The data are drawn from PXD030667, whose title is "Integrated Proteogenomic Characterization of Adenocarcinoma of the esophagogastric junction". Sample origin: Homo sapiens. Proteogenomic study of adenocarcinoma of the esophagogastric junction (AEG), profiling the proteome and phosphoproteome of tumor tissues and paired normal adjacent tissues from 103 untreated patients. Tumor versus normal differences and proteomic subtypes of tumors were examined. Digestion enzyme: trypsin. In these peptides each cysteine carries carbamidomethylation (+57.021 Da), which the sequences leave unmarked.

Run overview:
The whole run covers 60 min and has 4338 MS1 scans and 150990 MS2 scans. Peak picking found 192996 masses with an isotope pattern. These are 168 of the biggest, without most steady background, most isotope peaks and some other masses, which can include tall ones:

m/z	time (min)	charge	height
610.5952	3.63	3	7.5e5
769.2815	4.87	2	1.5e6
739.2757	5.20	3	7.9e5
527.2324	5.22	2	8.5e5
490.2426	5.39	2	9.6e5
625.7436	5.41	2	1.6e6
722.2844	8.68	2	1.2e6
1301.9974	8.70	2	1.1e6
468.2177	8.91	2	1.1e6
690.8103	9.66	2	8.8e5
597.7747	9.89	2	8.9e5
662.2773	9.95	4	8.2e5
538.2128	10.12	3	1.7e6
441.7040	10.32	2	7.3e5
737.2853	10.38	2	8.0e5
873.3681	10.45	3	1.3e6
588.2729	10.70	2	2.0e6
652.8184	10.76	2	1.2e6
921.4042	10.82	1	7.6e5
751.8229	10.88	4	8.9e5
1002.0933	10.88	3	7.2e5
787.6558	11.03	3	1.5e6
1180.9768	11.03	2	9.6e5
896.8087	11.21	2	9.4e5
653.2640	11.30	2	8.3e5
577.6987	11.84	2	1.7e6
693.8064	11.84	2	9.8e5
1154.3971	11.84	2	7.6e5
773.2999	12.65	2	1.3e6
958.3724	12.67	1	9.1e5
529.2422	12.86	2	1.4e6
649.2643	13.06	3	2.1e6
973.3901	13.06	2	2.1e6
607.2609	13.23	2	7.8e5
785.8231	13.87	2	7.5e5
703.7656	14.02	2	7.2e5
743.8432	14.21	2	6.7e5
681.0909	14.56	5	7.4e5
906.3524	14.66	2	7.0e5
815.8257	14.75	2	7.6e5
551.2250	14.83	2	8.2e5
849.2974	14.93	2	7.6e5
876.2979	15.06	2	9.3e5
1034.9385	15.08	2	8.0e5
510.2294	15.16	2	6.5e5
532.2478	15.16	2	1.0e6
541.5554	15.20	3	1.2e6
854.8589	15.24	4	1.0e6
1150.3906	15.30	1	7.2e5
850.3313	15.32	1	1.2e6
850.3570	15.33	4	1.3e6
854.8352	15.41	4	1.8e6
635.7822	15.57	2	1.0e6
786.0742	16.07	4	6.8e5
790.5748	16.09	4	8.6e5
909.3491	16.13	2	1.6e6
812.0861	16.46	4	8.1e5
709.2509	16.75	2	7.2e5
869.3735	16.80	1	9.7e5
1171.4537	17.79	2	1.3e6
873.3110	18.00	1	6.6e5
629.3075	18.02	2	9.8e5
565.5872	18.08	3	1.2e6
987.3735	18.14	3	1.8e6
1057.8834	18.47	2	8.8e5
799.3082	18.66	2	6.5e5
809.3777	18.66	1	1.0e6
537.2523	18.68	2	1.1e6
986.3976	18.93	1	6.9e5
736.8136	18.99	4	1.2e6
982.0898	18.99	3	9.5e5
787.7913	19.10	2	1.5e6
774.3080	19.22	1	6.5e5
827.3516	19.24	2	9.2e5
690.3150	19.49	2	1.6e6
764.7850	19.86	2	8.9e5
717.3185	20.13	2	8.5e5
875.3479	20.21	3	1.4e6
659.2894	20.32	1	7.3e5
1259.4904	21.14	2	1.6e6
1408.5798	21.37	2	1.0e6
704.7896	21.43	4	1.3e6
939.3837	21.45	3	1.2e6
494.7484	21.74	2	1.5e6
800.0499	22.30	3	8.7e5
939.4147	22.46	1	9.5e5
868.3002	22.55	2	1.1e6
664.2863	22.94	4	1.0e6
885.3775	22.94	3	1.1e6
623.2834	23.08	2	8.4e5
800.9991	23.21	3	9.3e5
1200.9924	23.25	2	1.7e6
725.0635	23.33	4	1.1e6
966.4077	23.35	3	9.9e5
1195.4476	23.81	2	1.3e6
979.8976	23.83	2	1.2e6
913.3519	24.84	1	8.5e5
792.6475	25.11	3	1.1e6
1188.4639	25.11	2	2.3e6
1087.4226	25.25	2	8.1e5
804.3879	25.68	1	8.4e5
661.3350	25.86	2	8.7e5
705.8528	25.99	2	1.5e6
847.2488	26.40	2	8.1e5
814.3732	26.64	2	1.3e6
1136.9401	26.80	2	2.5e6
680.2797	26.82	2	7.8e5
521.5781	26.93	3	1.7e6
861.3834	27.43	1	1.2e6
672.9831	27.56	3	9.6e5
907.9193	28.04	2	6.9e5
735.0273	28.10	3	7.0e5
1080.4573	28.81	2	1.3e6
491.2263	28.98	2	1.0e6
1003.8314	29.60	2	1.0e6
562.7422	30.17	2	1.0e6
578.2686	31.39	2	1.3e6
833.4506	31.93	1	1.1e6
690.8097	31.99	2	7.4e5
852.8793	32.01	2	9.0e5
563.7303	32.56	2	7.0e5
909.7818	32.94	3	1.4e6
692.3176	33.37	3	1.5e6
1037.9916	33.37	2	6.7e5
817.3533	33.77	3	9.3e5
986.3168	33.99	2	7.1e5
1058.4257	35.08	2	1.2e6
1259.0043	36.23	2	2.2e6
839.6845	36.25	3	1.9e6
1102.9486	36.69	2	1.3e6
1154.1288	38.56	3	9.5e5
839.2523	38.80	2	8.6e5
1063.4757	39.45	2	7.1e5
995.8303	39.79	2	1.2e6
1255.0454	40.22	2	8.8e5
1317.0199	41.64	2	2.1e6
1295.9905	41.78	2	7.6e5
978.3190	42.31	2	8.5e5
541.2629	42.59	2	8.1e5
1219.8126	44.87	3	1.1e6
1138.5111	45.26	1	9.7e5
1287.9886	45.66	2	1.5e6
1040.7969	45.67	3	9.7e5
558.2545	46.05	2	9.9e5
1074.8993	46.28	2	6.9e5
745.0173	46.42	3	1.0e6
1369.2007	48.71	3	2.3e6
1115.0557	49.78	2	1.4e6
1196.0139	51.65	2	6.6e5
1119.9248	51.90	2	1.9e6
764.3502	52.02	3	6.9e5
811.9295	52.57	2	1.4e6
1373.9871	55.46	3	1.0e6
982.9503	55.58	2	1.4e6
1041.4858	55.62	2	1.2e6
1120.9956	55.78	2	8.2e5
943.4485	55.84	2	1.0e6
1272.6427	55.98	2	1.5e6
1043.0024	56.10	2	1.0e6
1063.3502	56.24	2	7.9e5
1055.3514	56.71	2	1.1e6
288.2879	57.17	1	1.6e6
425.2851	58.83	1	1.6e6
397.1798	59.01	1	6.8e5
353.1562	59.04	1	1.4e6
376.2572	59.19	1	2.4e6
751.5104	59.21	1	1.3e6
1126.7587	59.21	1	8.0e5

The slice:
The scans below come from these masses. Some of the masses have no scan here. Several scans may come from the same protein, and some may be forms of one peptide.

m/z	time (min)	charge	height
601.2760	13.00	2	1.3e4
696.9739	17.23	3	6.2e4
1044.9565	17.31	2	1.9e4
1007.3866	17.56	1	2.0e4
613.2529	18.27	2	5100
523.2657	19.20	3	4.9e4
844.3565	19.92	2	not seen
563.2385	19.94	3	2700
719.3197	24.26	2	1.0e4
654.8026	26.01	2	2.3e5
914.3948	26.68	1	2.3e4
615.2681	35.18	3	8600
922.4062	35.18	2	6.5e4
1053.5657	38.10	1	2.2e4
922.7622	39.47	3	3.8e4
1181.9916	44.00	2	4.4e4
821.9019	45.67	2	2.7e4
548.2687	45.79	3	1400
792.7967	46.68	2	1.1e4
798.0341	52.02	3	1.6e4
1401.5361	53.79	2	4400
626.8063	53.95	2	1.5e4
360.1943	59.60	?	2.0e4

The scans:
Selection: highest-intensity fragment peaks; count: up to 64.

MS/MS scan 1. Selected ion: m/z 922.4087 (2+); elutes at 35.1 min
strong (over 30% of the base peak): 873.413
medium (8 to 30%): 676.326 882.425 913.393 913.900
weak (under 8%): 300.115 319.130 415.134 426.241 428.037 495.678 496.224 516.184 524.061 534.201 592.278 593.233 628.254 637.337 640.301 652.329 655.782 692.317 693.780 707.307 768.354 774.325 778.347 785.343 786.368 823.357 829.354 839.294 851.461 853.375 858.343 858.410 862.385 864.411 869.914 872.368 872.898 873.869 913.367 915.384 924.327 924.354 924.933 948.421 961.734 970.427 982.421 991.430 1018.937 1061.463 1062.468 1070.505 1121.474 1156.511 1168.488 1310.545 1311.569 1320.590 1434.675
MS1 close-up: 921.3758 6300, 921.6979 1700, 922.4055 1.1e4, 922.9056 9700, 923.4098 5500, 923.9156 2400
Leading candidate: RS(+79.97)SLSLEEADSEVEGR
Assignment confidence: toss-up
Close rivals: RSS(+79.97)LSLEEADSEVEGR, long shot
The fragments leave the site open.
Marked peaks, taking the likeliest candidate: {"426.241": "b4-H3PO4", "496.224": "y9^2", "593.233": "b5-H2O", "628.254": "b11^2", "676.326": "y6", "707.307": "b6-NH3", "774.325": "y7-NH3", "786.368": "b15-H3PO4^2", "853.375": "b7", "862.385": "y8", "873.413": "prec-H3PO4^2", "913.393": "prec-H2O^2", "913.900": "prec-NH3^2", "982.421": "b8", "991.430": "y9", "1070.505": "b10-H3PO4", "1168.488": "b10", "1320.590": "y12"}

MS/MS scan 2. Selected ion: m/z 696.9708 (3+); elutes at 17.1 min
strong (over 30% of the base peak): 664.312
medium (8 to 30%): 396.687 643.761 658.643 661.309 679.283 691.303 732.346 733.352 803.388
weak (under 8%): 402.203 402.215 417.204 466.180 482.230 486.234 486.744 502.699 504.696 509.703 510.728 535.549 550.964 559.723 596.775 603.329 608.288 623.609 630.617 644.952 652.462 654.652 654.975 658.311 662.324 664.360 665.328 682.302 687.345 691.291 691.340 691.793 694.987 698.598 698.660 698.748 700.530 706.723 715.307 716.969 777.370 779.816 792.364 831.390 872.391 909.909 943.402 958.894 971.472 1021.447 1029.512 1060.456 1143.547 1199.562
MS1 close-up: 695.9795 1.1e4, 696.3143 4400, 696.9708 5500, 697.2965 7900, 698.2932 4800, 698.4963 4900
Leading candidate: TGSRPSS(+79.97)HGGGGPAAAEEEVR
Assignment confidence: toss-up
Close rivals: TGSRPS(+79.97)SHGGGGPAAAEEEVR, long shot; TGS(+79.97)RPSSHGGGGPAAAEEEVR, long shot
The fragments leave the site open.
Marked peaks, taking the likeliest candidate: {"396.687": "b8-H3PO4^2", "402.203": "y7^2", "402.215": "b4", "482.230": "b5-NH3", "486.234": "y9^2", "502.699": "b10^2", "510.728": "b12-H3PO4^2", "559.723": "b12^2", "643.761": "b14^2", "661.309": "y5", "664.312": "prec-H3PO4^3", "679.283": "b15^2", "691.303": "prec-NH3^3", "732.346": "y6", "792.364": "b8-H3PO4", "803.388": "y7", "971.472": "y9", "1199.562": "y13"}

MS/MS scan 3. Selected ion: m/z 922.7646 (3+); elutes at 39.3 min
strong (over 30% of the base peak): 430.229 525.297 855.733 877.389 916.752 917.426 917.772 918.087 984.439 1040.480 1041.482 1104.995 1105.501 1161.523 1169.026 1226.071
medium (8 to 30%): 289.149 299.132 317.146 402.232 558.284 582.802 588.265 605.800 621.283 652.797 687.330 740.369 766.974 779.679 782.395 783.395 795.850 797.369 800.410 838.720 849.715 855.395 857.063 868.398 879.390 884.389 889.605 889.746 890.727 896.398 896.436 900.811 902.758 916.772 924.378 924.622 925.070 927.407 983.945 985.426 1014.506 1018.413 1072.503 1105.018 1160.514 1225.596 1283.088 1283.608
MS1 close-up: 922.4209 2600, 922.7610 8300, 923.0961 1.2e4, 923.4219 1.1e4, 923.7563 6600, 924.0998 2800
Leading candidate: none found

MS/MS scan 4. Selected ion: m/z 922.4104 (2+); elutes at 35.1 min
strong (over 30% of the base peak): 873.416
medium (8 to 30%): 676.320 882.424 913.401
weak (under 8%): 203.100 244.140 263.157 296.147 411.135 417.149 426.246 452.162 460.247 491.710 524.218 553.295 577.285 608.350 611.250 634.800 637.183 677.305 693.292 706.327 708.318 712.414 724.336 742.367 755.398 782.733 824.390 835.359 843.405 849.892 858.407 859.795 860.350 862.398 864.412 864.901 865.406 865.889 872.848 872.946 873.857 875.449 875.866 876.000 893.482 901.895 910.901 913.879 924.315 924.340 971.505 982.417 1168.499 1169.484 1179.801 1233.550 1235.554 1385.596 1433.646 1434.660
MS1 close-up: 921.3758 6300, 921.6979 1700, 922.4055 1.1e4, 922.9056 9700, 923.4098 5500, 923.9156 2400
Leading candidate: RSS(+79.97)LSLEEADSEVEGR
Assignment confidence: likely
Close rivals: RS(+79.97)SLSLEEADSEVEGR, long shot
The fragments leave the site open.
Marked peaks, taking the likeliest candidate: {"244.140": "b2", "411.135": "b3", "426.246": "b4-H3PO4", "460.247": "y4", "491.710": "b8^2", "524.218": "b4", "611.250": "b5", "676.320": "y6", "706.327": "b6-H2O", "708.318": "y13-H2O^2", "724.336": "b6", "755.398": "b7-H3PO4", "835.359": "b15^2", "862.398": "y8", "873.416": "prec-H3PO4^2", "913.401": "prec-H2O^2", "913.879": "prec-NH3^2", "982.417": "b8", "1168.499": "b10", "1233.550": "y11", "1433.646": "y13", "1434.660": "y13 M+1"}

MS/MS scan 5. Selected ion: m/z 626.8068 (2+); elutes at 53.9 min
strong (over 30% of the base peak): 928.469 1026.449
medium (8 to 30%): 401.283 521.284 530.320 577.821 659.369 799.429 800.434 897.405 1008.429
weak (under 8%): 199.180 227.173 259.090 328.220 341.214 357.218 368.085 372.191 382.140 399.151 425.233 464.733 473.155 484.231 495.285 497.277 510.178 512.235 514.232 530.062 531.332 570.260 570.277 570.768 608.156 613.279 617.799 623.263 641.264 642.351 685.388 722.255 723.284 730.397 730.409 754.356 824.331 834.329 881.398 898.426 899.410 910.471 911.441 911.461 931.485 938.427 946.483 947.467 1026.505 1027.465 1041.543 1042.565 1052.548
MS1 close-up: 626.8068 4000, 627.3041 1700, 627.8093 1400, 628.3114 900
Leading candidate: LIES(+79.97)AEELIR
Assignment confidence: near certain
Close rivals: -
Marked peaks: {"199.180": "a2", "227.173": "b2", "259.090": "int. EE", "328.220": "a3", "368.085": "int. ES(+79.97)A", "401.283": "y3", "425.233": "b4-H3PO4", "464.733": "y8-H3PO4^2", "521.284": "y9-H3PO4^2", "530.320": "y4", "570.277": "y9^2", "577.821": "prec-H3PO4^2", "617.799": "prec-H2O^2", "642.351": "y5-NH3", "659.369": "y5", "723.284": "b6", "730.409": "y6", "754.356": "b7-H3PO4", "799.429": "y7-H3PO4", "834.329": "b7-H2O", "897.405": "y7", "928.469": "y8-H3PO4", "1008.429": "y8-H2O", "1026.449": "y8", "1041.543": "y9-H3PO4"}

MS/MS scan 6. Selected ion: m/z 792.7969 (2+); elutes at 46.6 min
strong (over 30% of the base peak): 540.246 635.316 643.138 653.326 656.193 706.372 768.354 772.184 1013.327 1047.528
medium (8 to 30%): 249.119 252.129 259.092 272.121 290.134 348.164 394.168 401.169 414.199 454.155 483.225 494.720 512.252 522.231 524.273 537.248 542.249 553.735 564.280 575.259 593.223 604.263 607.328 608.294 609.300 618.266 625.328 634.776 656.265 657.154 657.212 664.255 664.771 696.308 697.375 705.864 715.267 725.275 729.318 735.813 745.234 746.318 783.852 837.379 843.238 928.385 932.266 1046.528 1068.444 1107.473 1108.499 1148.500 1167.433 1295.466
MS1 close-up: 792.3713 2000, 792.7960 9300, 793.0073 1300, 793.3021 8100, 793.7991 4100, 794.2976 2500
Leading candidate: FTYAGIDCS(+79.97)AEEAA
Assignment confidence: near certain
Close rivals: -
Marked peaks: {"249.119": "b2", "272.121": "y3-H2O", "290.134": "y3", "401.169": "y4-H2O", "483.225": "b4", "512.252": "a5", "522.231": "b5-H2O", "540.246": "b5", "635.316": "b6-H2O", "653.326": "b6", "657.212": "y6", "768.354": "b7", "928.385": "b8", "932.266": "y8", "1068.444": "b10-H3PO4", "1295.466": "b11"}

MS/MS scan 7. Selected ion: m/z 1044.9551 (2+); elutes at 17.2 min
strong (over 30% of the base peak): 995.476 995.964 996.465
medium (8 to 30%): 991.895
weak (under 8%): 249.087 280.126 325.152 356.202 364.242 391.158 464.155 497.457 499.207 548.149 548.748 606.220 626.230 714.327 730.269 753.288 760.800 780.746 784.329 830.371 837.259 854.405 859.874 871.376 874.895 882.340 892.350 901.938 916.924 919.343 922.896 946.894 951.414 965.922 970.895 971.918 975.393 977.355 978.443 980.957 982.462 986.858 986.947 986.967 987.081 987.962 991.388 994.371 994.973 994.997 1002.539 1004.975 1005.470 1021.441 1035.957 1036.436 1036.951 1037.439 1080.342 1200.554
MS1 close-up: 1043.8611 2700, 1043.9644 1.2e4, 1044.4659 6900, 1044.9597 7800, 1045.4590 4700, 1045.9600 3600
Leading candidate: TGSRPSS(+79.97)HGGGGPAAAEEEVR
Assignment confidence: long shot
Close rivals: TGSRPS(+79.97)SHGGGGPAAAEEEVR, long shot; TGS(+79.97)RPSSHGGGGPAAAEEEVR, long shot
The fragments leave the site open.
Marked peaks, taking the likeliest candidate: {"753.288": "b7", "916.924": "y19-H3PO4^2", "965.922": "y19^2", "995.964": "prec-H3PO4^2", "996.465": "prec-H3PO4^2 M+1", "1035.957": "prec-H2O^2", "1036.436": "prec-NH3^2"}

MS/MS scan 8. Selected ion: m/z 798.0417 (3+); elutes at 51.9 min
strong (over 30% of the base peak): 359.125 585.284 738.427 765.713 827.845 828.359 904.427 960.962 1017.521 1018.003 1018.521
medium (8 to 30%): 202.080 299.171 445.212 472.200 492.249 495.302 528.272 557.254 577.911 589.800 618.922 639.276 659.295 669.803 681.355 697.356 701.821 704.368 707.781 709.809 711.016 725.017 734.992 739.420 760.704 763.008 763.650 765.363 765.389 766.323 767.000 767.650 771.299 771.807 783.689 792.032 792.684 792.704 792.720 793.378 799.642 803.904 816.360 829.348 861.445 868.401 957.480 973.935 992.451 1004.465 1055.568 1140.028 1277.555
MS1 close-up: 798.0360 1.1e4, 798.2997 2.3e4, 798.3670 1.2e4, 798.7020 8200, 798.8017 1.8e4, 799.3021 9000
Leading candidate: NDELLSDLTRTPPPPSS(+79.97)TFPK
Assignment confidence: long shot
Close rivals: NDELLSDLTRTPPPPS(+79.97)STFPK, long shot; NDELLSDLTRTPPPPSST(+79.97)FPK, long shot; NDELLSDLTRT(+79.97)PPPPSSTFPK, long shot
The fragments leave the site open.
Marked peaks, taking the likeliest candidate: {"202.080": "a2", "359.125": "b3", "472.200": "b4", "585.284": "b5", "765.389": "prec-H3PO4^3", "792.032": "prec-H2O^3", "904.427": "y16^2", "960.962": "y17^2", "992.451": "b18-H2O^2", "1017.521": "y18^2"}

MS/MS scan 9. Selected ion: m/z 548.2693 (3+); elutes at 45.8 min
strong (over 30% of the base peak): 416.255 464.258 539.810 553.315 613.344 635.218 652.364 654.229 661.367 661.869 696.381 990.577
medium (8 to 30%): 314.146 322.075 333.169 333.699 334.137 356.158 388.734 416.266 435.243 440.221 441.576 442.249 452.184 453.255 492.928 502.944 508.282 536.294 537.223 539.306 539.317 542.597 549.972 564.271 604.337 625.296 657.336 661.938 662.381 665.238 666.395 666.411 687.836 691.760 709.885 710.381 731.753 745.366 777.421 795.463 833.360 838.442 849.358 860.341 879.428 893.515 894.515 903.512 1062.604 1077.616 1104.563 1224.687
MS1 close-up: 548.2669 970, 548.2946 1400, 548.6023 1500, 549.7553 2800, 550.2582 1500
Leading candidate: GPS(+79.97)PFSPVQLHQLR
Assignment confidence: near certain
Close rivals: -
Marked peaks: {"322.075": "b3", "416.266": "y3", "536.294": "y4-NH3", "539.317": "y9^2", "542.597": "prec-NH3^3", "553.315": "y4", "604.337": "y10-NH3^2", "635.218": "b6-H2O", "652.364": "y11-H2O^2", "661.367": "y11^2", "661.869": "y11^2 M+1", "666.411": "y5", "777.421": "y6-NH3", "849.358": "b8", "879.428": "b9-H3PO4", "893.515": "y7", "894.515": "y7 M+1", "990.577": "y8", "1077.616": "y9", "1224.687": "y10"}

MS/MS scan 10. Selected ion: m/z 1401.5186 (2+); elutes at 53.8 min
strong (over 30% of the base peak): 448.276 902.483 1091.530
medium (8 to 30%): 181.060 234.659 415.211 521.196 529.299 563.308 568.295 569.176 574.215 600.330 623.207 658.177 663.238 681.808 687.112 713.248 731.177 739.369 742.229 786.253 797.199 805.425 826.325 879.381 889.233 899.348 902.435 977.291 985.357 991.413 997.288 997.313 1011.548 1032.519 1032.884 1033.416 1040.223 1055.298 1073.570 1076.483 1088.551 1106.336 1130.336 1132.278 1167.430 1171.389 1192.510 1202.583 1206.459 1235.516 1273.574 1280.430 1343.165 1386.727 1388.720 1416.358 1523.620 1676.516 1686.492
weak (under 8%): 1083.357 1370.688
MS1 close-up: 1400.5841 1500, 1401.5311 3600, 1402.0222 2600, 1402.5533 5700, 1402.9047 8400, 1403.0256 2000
Leading candidate: no confident match

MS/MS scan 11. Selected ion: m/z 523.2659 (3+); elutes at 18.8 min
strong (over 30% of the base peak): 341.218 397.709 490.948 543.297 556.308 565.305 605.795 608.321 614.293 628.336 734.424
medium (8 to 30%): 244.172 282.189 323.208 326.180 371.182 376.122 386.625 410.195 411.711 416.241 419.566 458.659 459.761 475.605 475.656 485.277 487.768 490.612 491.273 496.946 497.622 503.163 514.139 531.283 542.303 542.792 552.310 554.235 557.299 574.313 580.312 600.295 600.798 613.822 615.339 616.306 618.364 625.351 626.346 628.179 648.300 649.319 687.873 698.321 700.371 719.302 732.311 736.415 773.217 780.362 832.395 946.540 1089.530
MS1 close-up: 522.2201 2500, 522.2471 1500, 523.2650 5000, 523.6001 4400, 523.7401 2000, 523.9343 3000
Leading candidate: GRPPAEKLS(+79.97)PNPPK
Assignment confidence: very likely
Close rivals: -
Marked peaks: {"323.208": "y3-H2O", "341.218": "y3", "416.241": "b8-H2O^2", "459.761": "b9-H3PO4^2", "490.612": "prec-H3PO4^3", "490.948": "prec-H3PO4^3 M+1", "552.310": "y5", "565.305": "b11-H3PO4^2", "605.795": "b11-NH3^2", "608.321": "b6", "614.293": "b11^2", "719.302": "y6", "734.424": "y7-H3PO4", "736.415": "b7", "832.395": "y7", "1089.530": "y9"}

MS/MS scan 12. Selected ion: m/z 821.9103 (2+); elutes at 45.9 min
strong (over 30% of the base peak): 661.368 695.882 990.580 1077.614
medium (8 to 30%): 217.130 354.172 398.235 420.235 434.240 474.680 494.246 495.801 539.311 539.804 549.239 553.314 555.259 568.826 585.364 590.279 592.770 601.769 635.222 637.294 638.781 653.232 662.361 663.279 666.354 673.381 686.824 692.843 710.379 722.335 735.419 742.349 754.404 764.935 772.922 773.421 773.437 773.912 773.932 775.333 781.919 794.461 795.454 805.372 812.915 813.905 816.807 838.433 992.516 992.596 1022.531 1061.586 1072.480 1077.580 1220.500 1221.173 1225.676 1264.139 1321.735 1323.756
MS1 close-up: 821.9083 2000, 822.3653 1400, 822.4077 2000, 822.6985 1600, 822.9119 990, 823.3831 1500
Same neutral mass as scan 9, in a different charge state and at about the same time. The peaks in common include scan 9's y4, y8, y9, y9^2 and y11^2.
Leading candidate: GPS(+79.97)PFSPVQLHQLR
Assignment confidence: very likely
Close rivals: -
Marked peaks: {"539.311": "y9^2", "553.314": "y4", "555.259": "b6-H3PO4", "635.222": "b6-H2O", "653.232": "b6", "661.368": "y11^2", "695.882": "y12-H3PO4^2", "772.922": "prec-H3PO4^2", "773.421": "prec-H3PO4^2 M+1", "794.461": "y6", "990.580": "y8", "992.516": "b10-H3PO4", "1072.480": "b10-H2O", "1077.614": "y9", "1321.735": "y11"}

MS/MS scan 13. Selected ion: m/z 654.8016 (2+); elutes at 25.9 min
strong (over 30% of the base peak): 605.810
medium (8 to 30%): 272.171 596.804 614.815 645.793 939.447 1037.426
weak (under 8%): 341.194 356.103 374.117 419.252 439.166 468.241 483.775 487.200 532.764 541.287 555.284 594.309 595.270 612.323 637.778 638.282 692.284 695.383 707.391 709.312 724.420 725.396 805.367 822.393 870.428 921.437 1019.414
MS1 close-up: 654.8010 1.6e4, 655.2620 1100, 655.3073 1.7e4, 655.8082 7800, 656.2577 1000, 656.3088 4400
Leading candidate: EDEILNRS(+79.97)PR
Assignment confidence: near certain
Close rivals: -
Marked peaks: {"272.171": "y2", "341.194": "y3-H3PO4", "356.103": "b3-H2O", "374.117": "b3", "419.252": "y7-H3PO4^2", "439.166": "y3", "468.241": "y7^2", "483.775": "y8-H3PO4^2", "487.200": "b4", "532.764": "y8^2", "541.287": "y9-H3PO4^2", "595.270": "y4", "605.810": "prec-H3PO4^2", "645.793": "prec-H2O^2", "692.284": "y5-NH3", "709.312": "y5", "724.420": "y6-H3PO4", "805.367": "y6-NH3", "822.393": "y6", "870.428": "b7", "939.447": "b8-H3PO4", "1019.414": "b8-H2O", "1037.426": "b8"}

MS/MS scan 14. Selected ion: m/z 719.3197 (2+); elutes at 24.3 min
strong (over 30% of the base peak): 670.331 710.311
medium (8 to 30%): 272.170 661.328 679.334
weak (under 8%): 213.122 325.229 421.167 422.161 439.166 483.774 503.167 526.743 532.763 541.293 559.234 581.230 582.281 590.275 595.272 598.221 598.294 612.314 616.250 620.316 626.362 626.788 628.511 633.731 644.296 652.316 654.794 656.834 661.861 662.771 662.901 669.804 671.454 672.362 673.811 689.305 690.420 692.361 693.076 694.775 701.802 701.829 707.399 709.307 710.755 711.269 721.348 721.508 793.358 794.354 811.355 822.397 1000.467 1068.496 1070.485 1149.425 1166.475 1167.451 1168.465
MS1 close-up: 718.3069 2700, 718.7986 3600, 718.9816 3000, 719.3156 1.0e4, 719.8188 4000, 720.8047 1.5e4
Against scan 13, the neutral mass is about 129.04 Da heavier. The peaks in common include scan 13's y2, y3, y4, y5, y6 and y8^2. Shifted by that mass: that scan's b4 to 616.250 (b5 here), b8 to 1166.475 (b9 here).
Leading candidate: EEDEILNRS(+79.97)PR
Assignment confidence: near certain
Close rivals: -
Marked peaks: {"272.170": "y2", "421.167": "y3-H2O", "439.166": "y3", "483.774": "y8-H3PO4^2", "503.167": "b4", "532.763": "y8^2", "541.293": "y9-H3PO4^2", "590.275": "y9^2", "595.272": "y4", "598.221": "b5-H2O", "616.250": "b5", "654.794": "y10^2", "670.331": "prec-H3PO4^2", "709.307": "y5", "710.311": "prec-H2O^2", "822.397": "y6", "1068.496": "b9-H3PO4", "1149.425": "b9-NH3", "1166.475": "b9"}

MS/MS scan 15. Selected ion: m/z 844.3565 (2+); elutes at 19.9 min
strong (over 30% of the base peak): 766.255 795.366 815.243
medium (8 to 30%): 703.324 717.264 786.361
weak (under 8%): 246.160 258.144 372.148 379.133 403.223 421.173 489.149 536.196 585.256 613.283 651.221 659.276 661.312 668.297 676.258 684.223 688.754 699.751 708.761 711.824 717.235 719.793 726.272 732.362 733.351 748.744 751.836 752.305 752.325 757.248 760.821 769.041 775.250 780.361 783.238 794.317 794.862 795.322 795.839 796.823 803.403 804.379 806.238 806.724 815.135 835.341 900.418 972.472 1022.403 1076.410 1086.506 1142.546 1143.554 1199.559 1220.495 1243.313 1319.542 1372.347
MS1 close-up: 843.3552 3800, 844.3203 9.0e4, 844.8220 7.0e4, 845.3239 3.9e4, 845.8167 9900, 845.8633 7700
Leading candidate: PSS(+79.97)HGGGGPAAAEEEVR
Assignment confidence: very likely
Close rivals: -
Marked peaks: {"403.223": "y3", "489.149": "b4", "661.312": "y5", "703.324": "y15-H3PO4^2", "717.235": "b8", "732.362": "y6", "752.305": "y15^2", "786.361": "y7-NH3", "795.366": "prec-H3PO4^2", "795.839": "y16^2", "803.403": "y7", "835.341": "prec-H2O^2", "1142.546": "y12", "1143.554": "y12 M+1", "1199.559": "y13"}

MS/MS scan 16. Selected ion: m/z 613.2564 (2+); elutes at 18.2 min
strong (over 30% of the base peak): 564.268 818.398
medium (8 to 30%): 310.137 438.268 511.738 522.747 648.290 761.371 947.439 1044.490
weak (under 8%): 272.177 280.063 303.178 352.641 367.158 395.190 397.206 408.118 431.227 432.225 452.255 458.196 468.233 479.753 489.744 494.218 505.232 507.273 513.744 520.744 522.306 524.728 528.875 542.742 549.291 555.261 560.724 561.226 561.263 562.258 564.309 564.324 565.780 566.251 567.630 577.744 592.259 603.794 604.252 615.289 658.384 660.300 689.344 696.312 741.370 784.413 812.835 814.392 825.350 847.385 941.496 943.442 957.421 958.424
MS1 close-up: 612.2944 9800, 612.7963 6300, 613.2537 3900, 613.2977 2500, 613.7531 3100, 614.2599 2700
Leading candidate: T(+79.97)PEGISEEQR
Assignment confidence: near certain
Close rivals: -
Marked peaks: {"303.178": "y2", "310.137": "b3-H3PO4", "367.158": "b4-H3PO4", "397.206": "int. PEGI", "408.118": "b3", "432.225": "y3", "513.744": "y9-H2O^2", "522.747": "y9^2", "561.263": "y4", "564.268": "prec-H3PO4^2", "604.252": "prec-H2O^2", "648.290": "y5", "696.312": "b7-H3PO4", "761.371": "y6", "818.398": "y7", "825.350": "b8-H3PO4", "947.439": "y8", "1044.490": "y9"}

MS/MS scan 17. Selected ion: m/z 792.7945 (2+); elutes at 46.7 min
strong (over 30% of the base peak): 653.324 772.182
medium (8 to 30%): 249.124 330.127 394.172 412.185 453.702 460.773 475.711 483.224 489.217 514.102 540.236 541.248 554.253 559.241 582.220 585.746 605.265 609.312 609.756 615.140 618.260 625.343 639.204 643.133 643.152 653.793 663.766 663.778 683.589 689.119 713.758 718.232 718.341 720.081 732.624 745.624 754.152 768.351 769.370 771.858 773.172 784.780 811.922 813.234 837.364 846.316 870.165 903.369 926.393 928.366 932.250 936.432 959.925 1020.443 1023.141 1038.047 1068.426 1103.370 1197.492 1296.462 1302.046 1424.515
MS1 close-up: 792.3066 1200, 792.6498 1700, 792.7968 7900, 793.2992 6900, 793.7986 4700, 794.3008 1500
The same precursor as scan 6 and at about the same time. The peaks in common include scan 6's b2, b4, b5, b6 and b7.
Leading candidate: FTYAGIDCS(+79.97)AEEAA
Assignment confidence: near certain
Close rivals: -
Marked peaks: {"249.124": "b2", "330.127": "int. AEE", "394.172": "b3-H2O", "412.185": "b3", "483.224": "b4", "514.102": "int. DCS(+79.97)A", "540.236": "b5", "559.241": "y6-H3PO4", "639.204": "y6-H2O", "653.324": "b6", "768.351": "b7", "1068.426": "b10-H3PO4", "1197.492": "b11-H3PO4", "1424.515": "b12"}

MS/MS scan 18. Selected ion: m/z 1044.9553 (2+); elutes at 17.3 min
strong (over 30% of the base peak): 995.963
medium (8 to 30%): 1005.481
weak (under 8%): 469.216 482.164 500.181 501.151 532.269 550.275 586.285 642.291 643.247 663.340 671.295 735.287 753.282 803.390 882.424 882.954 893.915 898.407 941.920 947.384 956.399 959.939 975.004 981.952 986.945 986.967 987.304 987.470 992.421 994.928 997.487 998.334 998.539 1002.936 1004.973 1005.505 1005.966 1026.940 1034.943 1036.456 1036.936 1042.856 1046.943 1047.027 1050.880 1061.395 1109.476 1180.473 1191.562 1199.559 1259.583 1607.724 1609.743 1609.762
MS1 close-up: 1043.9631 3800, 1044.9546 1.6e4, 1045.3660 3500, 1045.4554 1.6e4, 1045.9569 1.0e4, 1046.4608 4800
Leading candidate: TGS(+79.97)RPSSHGGGGPAAAEEEVR
Assignment confidence: likely
Close rivals: T(+79.97)GSRPSSHGGGGPAAAEEEVR, long shot
The fragments leave the site open.
Marked peaks, taking the likeliest candidate: {"482.164": "b4", "532.269": "y4", "735.287": "b7-H2O", "753.282": "b7", "803.390": "y7", "882.424": "y18^2", "947.384": "b9", "995.963": "prec-H3PO4^2", "1036.456": "prec-NH3^2", "1061.395": "b11", "1199.559": "y13", "1259.583": "b15-H3PO4", "1607.724": "y17"}

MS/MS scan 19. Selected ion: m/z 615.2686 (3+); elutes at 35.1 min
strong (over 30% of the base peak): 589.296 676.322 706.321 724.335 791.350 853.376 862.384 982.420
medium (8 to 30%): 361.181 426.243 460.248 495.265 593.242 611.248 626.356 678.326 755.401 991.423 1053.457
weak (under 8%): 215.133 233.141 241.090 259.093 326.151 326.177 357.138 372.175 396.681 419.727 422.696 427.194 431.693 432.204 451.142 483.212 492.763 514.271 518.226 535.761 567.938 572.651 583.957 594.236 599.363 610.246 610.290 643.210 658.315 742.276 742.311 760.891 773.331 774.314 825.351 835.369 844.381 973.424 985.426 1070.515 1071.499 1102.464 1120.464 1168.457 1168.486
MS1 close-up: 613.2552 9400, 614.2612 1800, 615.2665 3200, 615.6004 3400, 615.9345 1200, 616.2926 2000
Leading candidate: RSS(+79.97)LSLEEADSEVEGR
Assignment confidence: toss-up
Close rivals: RS(+79.97)SLSLEEADSEVEGR, toss-up
The fragments leave the site open.
Marked peaks, taking the likeliest candidate: {"259.093": "int. EE", "361.181": "y3", "372.175": "int. LEE", "422.696": "y8-H2O^2", "426.243": "b4-H3PO4", "427.194": "b7^2", "431.693": "y8^2", "460.248": "y4", "518.226": "b9-H2O^2", "535.761": "b10-H3PO4^2", "589.296": "y5", "593.242": "b5-H2O", "611.248": "b5", "626.356": "b6-H3PO4", "658.315": "y6-H2O", "676.322": "y6", "706.321": "b6-H2O", "724.335": "b6", "742.311": "b13^2", "755.401": "b7-H3PO4", "773.331": "y7-H2O", "774.314": "y7-NH3", "791.350": "y7", "835.369": "b7-H2O", "844.381": "y8-H2O", "853.376": "b7", "862.384": "y8", "973.424": "y9-H2O", "982.420": "b8", "991.423": "y9", "1053.457": "b9", "1070.515": "b10-H3PO4", "1102.464": "y10-H2O", "1120.464": "y10", "1168.486": "b10"}

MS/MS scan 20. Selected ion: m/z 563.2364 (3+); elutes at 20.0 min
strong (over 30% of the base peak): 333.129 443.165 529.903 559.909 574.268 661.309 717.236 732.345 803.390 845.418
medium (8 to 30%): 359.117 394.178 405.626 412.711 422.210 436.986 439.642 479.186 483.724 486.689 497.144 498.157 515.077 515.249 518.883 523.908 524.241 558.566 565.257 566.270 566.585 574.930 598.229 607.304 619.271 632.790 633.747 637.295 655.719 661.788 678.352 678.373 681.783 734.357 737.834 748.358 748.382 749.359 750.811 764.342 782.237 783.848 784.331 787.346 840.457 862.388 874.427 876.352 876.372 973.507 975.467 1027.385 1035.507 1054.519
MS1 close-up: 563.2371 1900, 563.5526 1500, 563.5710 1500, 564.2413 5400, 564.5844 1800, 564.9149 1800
Leading candidate: PS(+79.97)SHGGGGPAAAEEEVR
Assignment confidence: long shot
Close rivals: PSS(+79.97)HGGGGPAAAEEEVR, long shot
The fragments leave the site open.
Marked peaks, taking the likeliest candidate: {"359.117": "b8^2", "394.178": "b10-H3PO4^2", "443.165": "b10^2", "515.249": "y4-NH3", "661.309": "y5", "717.236": "b8", "732.345": "y6", "787.346": "b10-H3PO4", "803.390": "y7", "874.427": "y8", "1027.385": "b12"}

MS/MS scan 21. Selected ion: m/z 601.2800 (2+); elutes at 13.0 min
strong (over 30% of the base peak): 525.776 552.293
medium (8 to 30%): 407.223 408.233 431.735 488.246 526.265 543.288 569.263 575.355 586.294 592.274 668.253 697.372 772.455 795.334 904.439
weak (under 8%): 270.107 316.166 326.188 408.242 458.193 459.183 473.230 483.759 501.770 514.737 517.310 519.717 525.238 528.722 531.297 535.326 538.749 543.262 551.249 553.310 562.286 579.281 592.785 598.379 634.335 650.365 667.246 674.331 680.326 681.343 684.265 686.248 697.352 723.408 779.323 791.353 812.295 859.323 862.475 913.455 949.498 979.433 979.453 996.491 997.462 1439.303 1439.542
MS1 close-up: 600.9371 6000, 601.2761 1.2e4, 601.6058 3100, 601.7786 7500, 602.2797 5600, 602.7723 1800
Leading candidate: RS(+79.97)LDDKPYK
Assignment confidence: very likely
Close rivals: -
Marked peaks: {"407.223": "y3", "517.310": "y4-H2O", "519.717": "b8-NH3^2", "535.326": "y4", "552.293": "prec-H3PO4^2", "569.263": "b5-H3PO4", "592.274": "prec-H2O^2", "667.246": "b5", "697.372": "b6-H3PO4", "795.334": "b6"}

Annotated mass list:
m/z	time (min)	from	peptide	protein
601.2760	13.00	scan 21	RS(+79.97)LDDKPYK	ZNF22
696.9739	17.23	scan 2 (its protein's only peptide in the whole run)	TGSRPSS(+79.97)HGGGGPAAAEEEVR (site uncertain)	DGAT1 (rests on one peptide)
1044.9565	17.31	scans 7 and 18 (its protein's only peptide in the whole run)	TGS(+79.97)RPSSHGGGGPAAAEEEVR (site uncertain)	DGAT1 (rests on one peptide)
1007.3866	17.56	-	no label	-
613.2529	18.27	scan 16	T(+79.97)PEGISEEQR	PHLDB2
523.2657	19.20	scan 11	GRPPAEKLS(+79.97)PNPPK	SMARCA2
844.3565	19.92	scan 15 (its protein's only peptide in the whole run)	PSS(+79.97)HGGGGPAAAEEEVR	DGAT1 (rests on one peptide)
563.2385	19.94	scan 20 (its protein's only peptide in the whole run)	PS(+79.97)SHGGGGPAAAEEEVR (only a guess)	DGAT1, if the peptide is right (rests on one peptide)
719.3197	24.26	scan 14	EEDEILNRS(+79.97)PR	CANX
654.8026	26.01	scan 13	EDEILNRS(+79.97)PR	CANX
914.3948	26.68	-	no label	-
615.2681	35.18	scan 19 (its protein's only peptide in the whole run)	RSS(+79.97)LSLEEADSEVEGR (site uncertain)	C9orf152 (rests on one peptide)
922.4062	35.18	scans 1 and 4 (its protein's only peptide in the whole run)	RSS(+79.97)LSLEEADSEVEGR (site uncertain)	C9orf152 (rests on one peptide)
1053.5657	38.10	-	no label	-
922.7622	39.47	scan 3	no label	-
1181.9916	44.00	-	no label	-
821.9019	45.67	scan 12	GPS(+79.97)PFSPVQLHQLR	SMARCA2
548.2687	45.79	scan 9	GPS(+79.97)PFSPVQLHQLR	SMARCA2
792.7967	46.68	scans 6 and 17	FTYAGIDCS(+79.97)AEEAA	TEK
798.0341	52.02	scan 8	NDELLSDLTRTPPPPSS(+79.97)TFPK (only a guess)	PHLDB2, if the peptide is right
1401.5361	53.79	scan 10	no label	-
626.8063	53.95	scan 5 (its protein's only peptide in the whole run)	LIES(+79.97)AEELIR	DNAJC3 (rests on one peptide)
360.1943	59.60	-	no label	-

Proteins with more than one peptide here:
- Scans 2, 15 and 18: 2 peptides of Diacylglycerol O-acyltransferase 1 (DGAT1, O75907). These scans cover residues 12-32 of its 488 residues. Scans 7 and 20 may belong here too.
- Scans 9, 11 and 12: 2 peptides of SWI/SNF-related matrix-associated actin-dependent regulator of chromatin subfamily A member 2 (SMARCA2, P51531). These scans cover residues 170-183 and 1369-1382 of its 1590 residues.
- Scans 13 and 14: 2 peptides of Calnexin (CANX, P27824). These scans cover residues 575-585 of its 592 residues.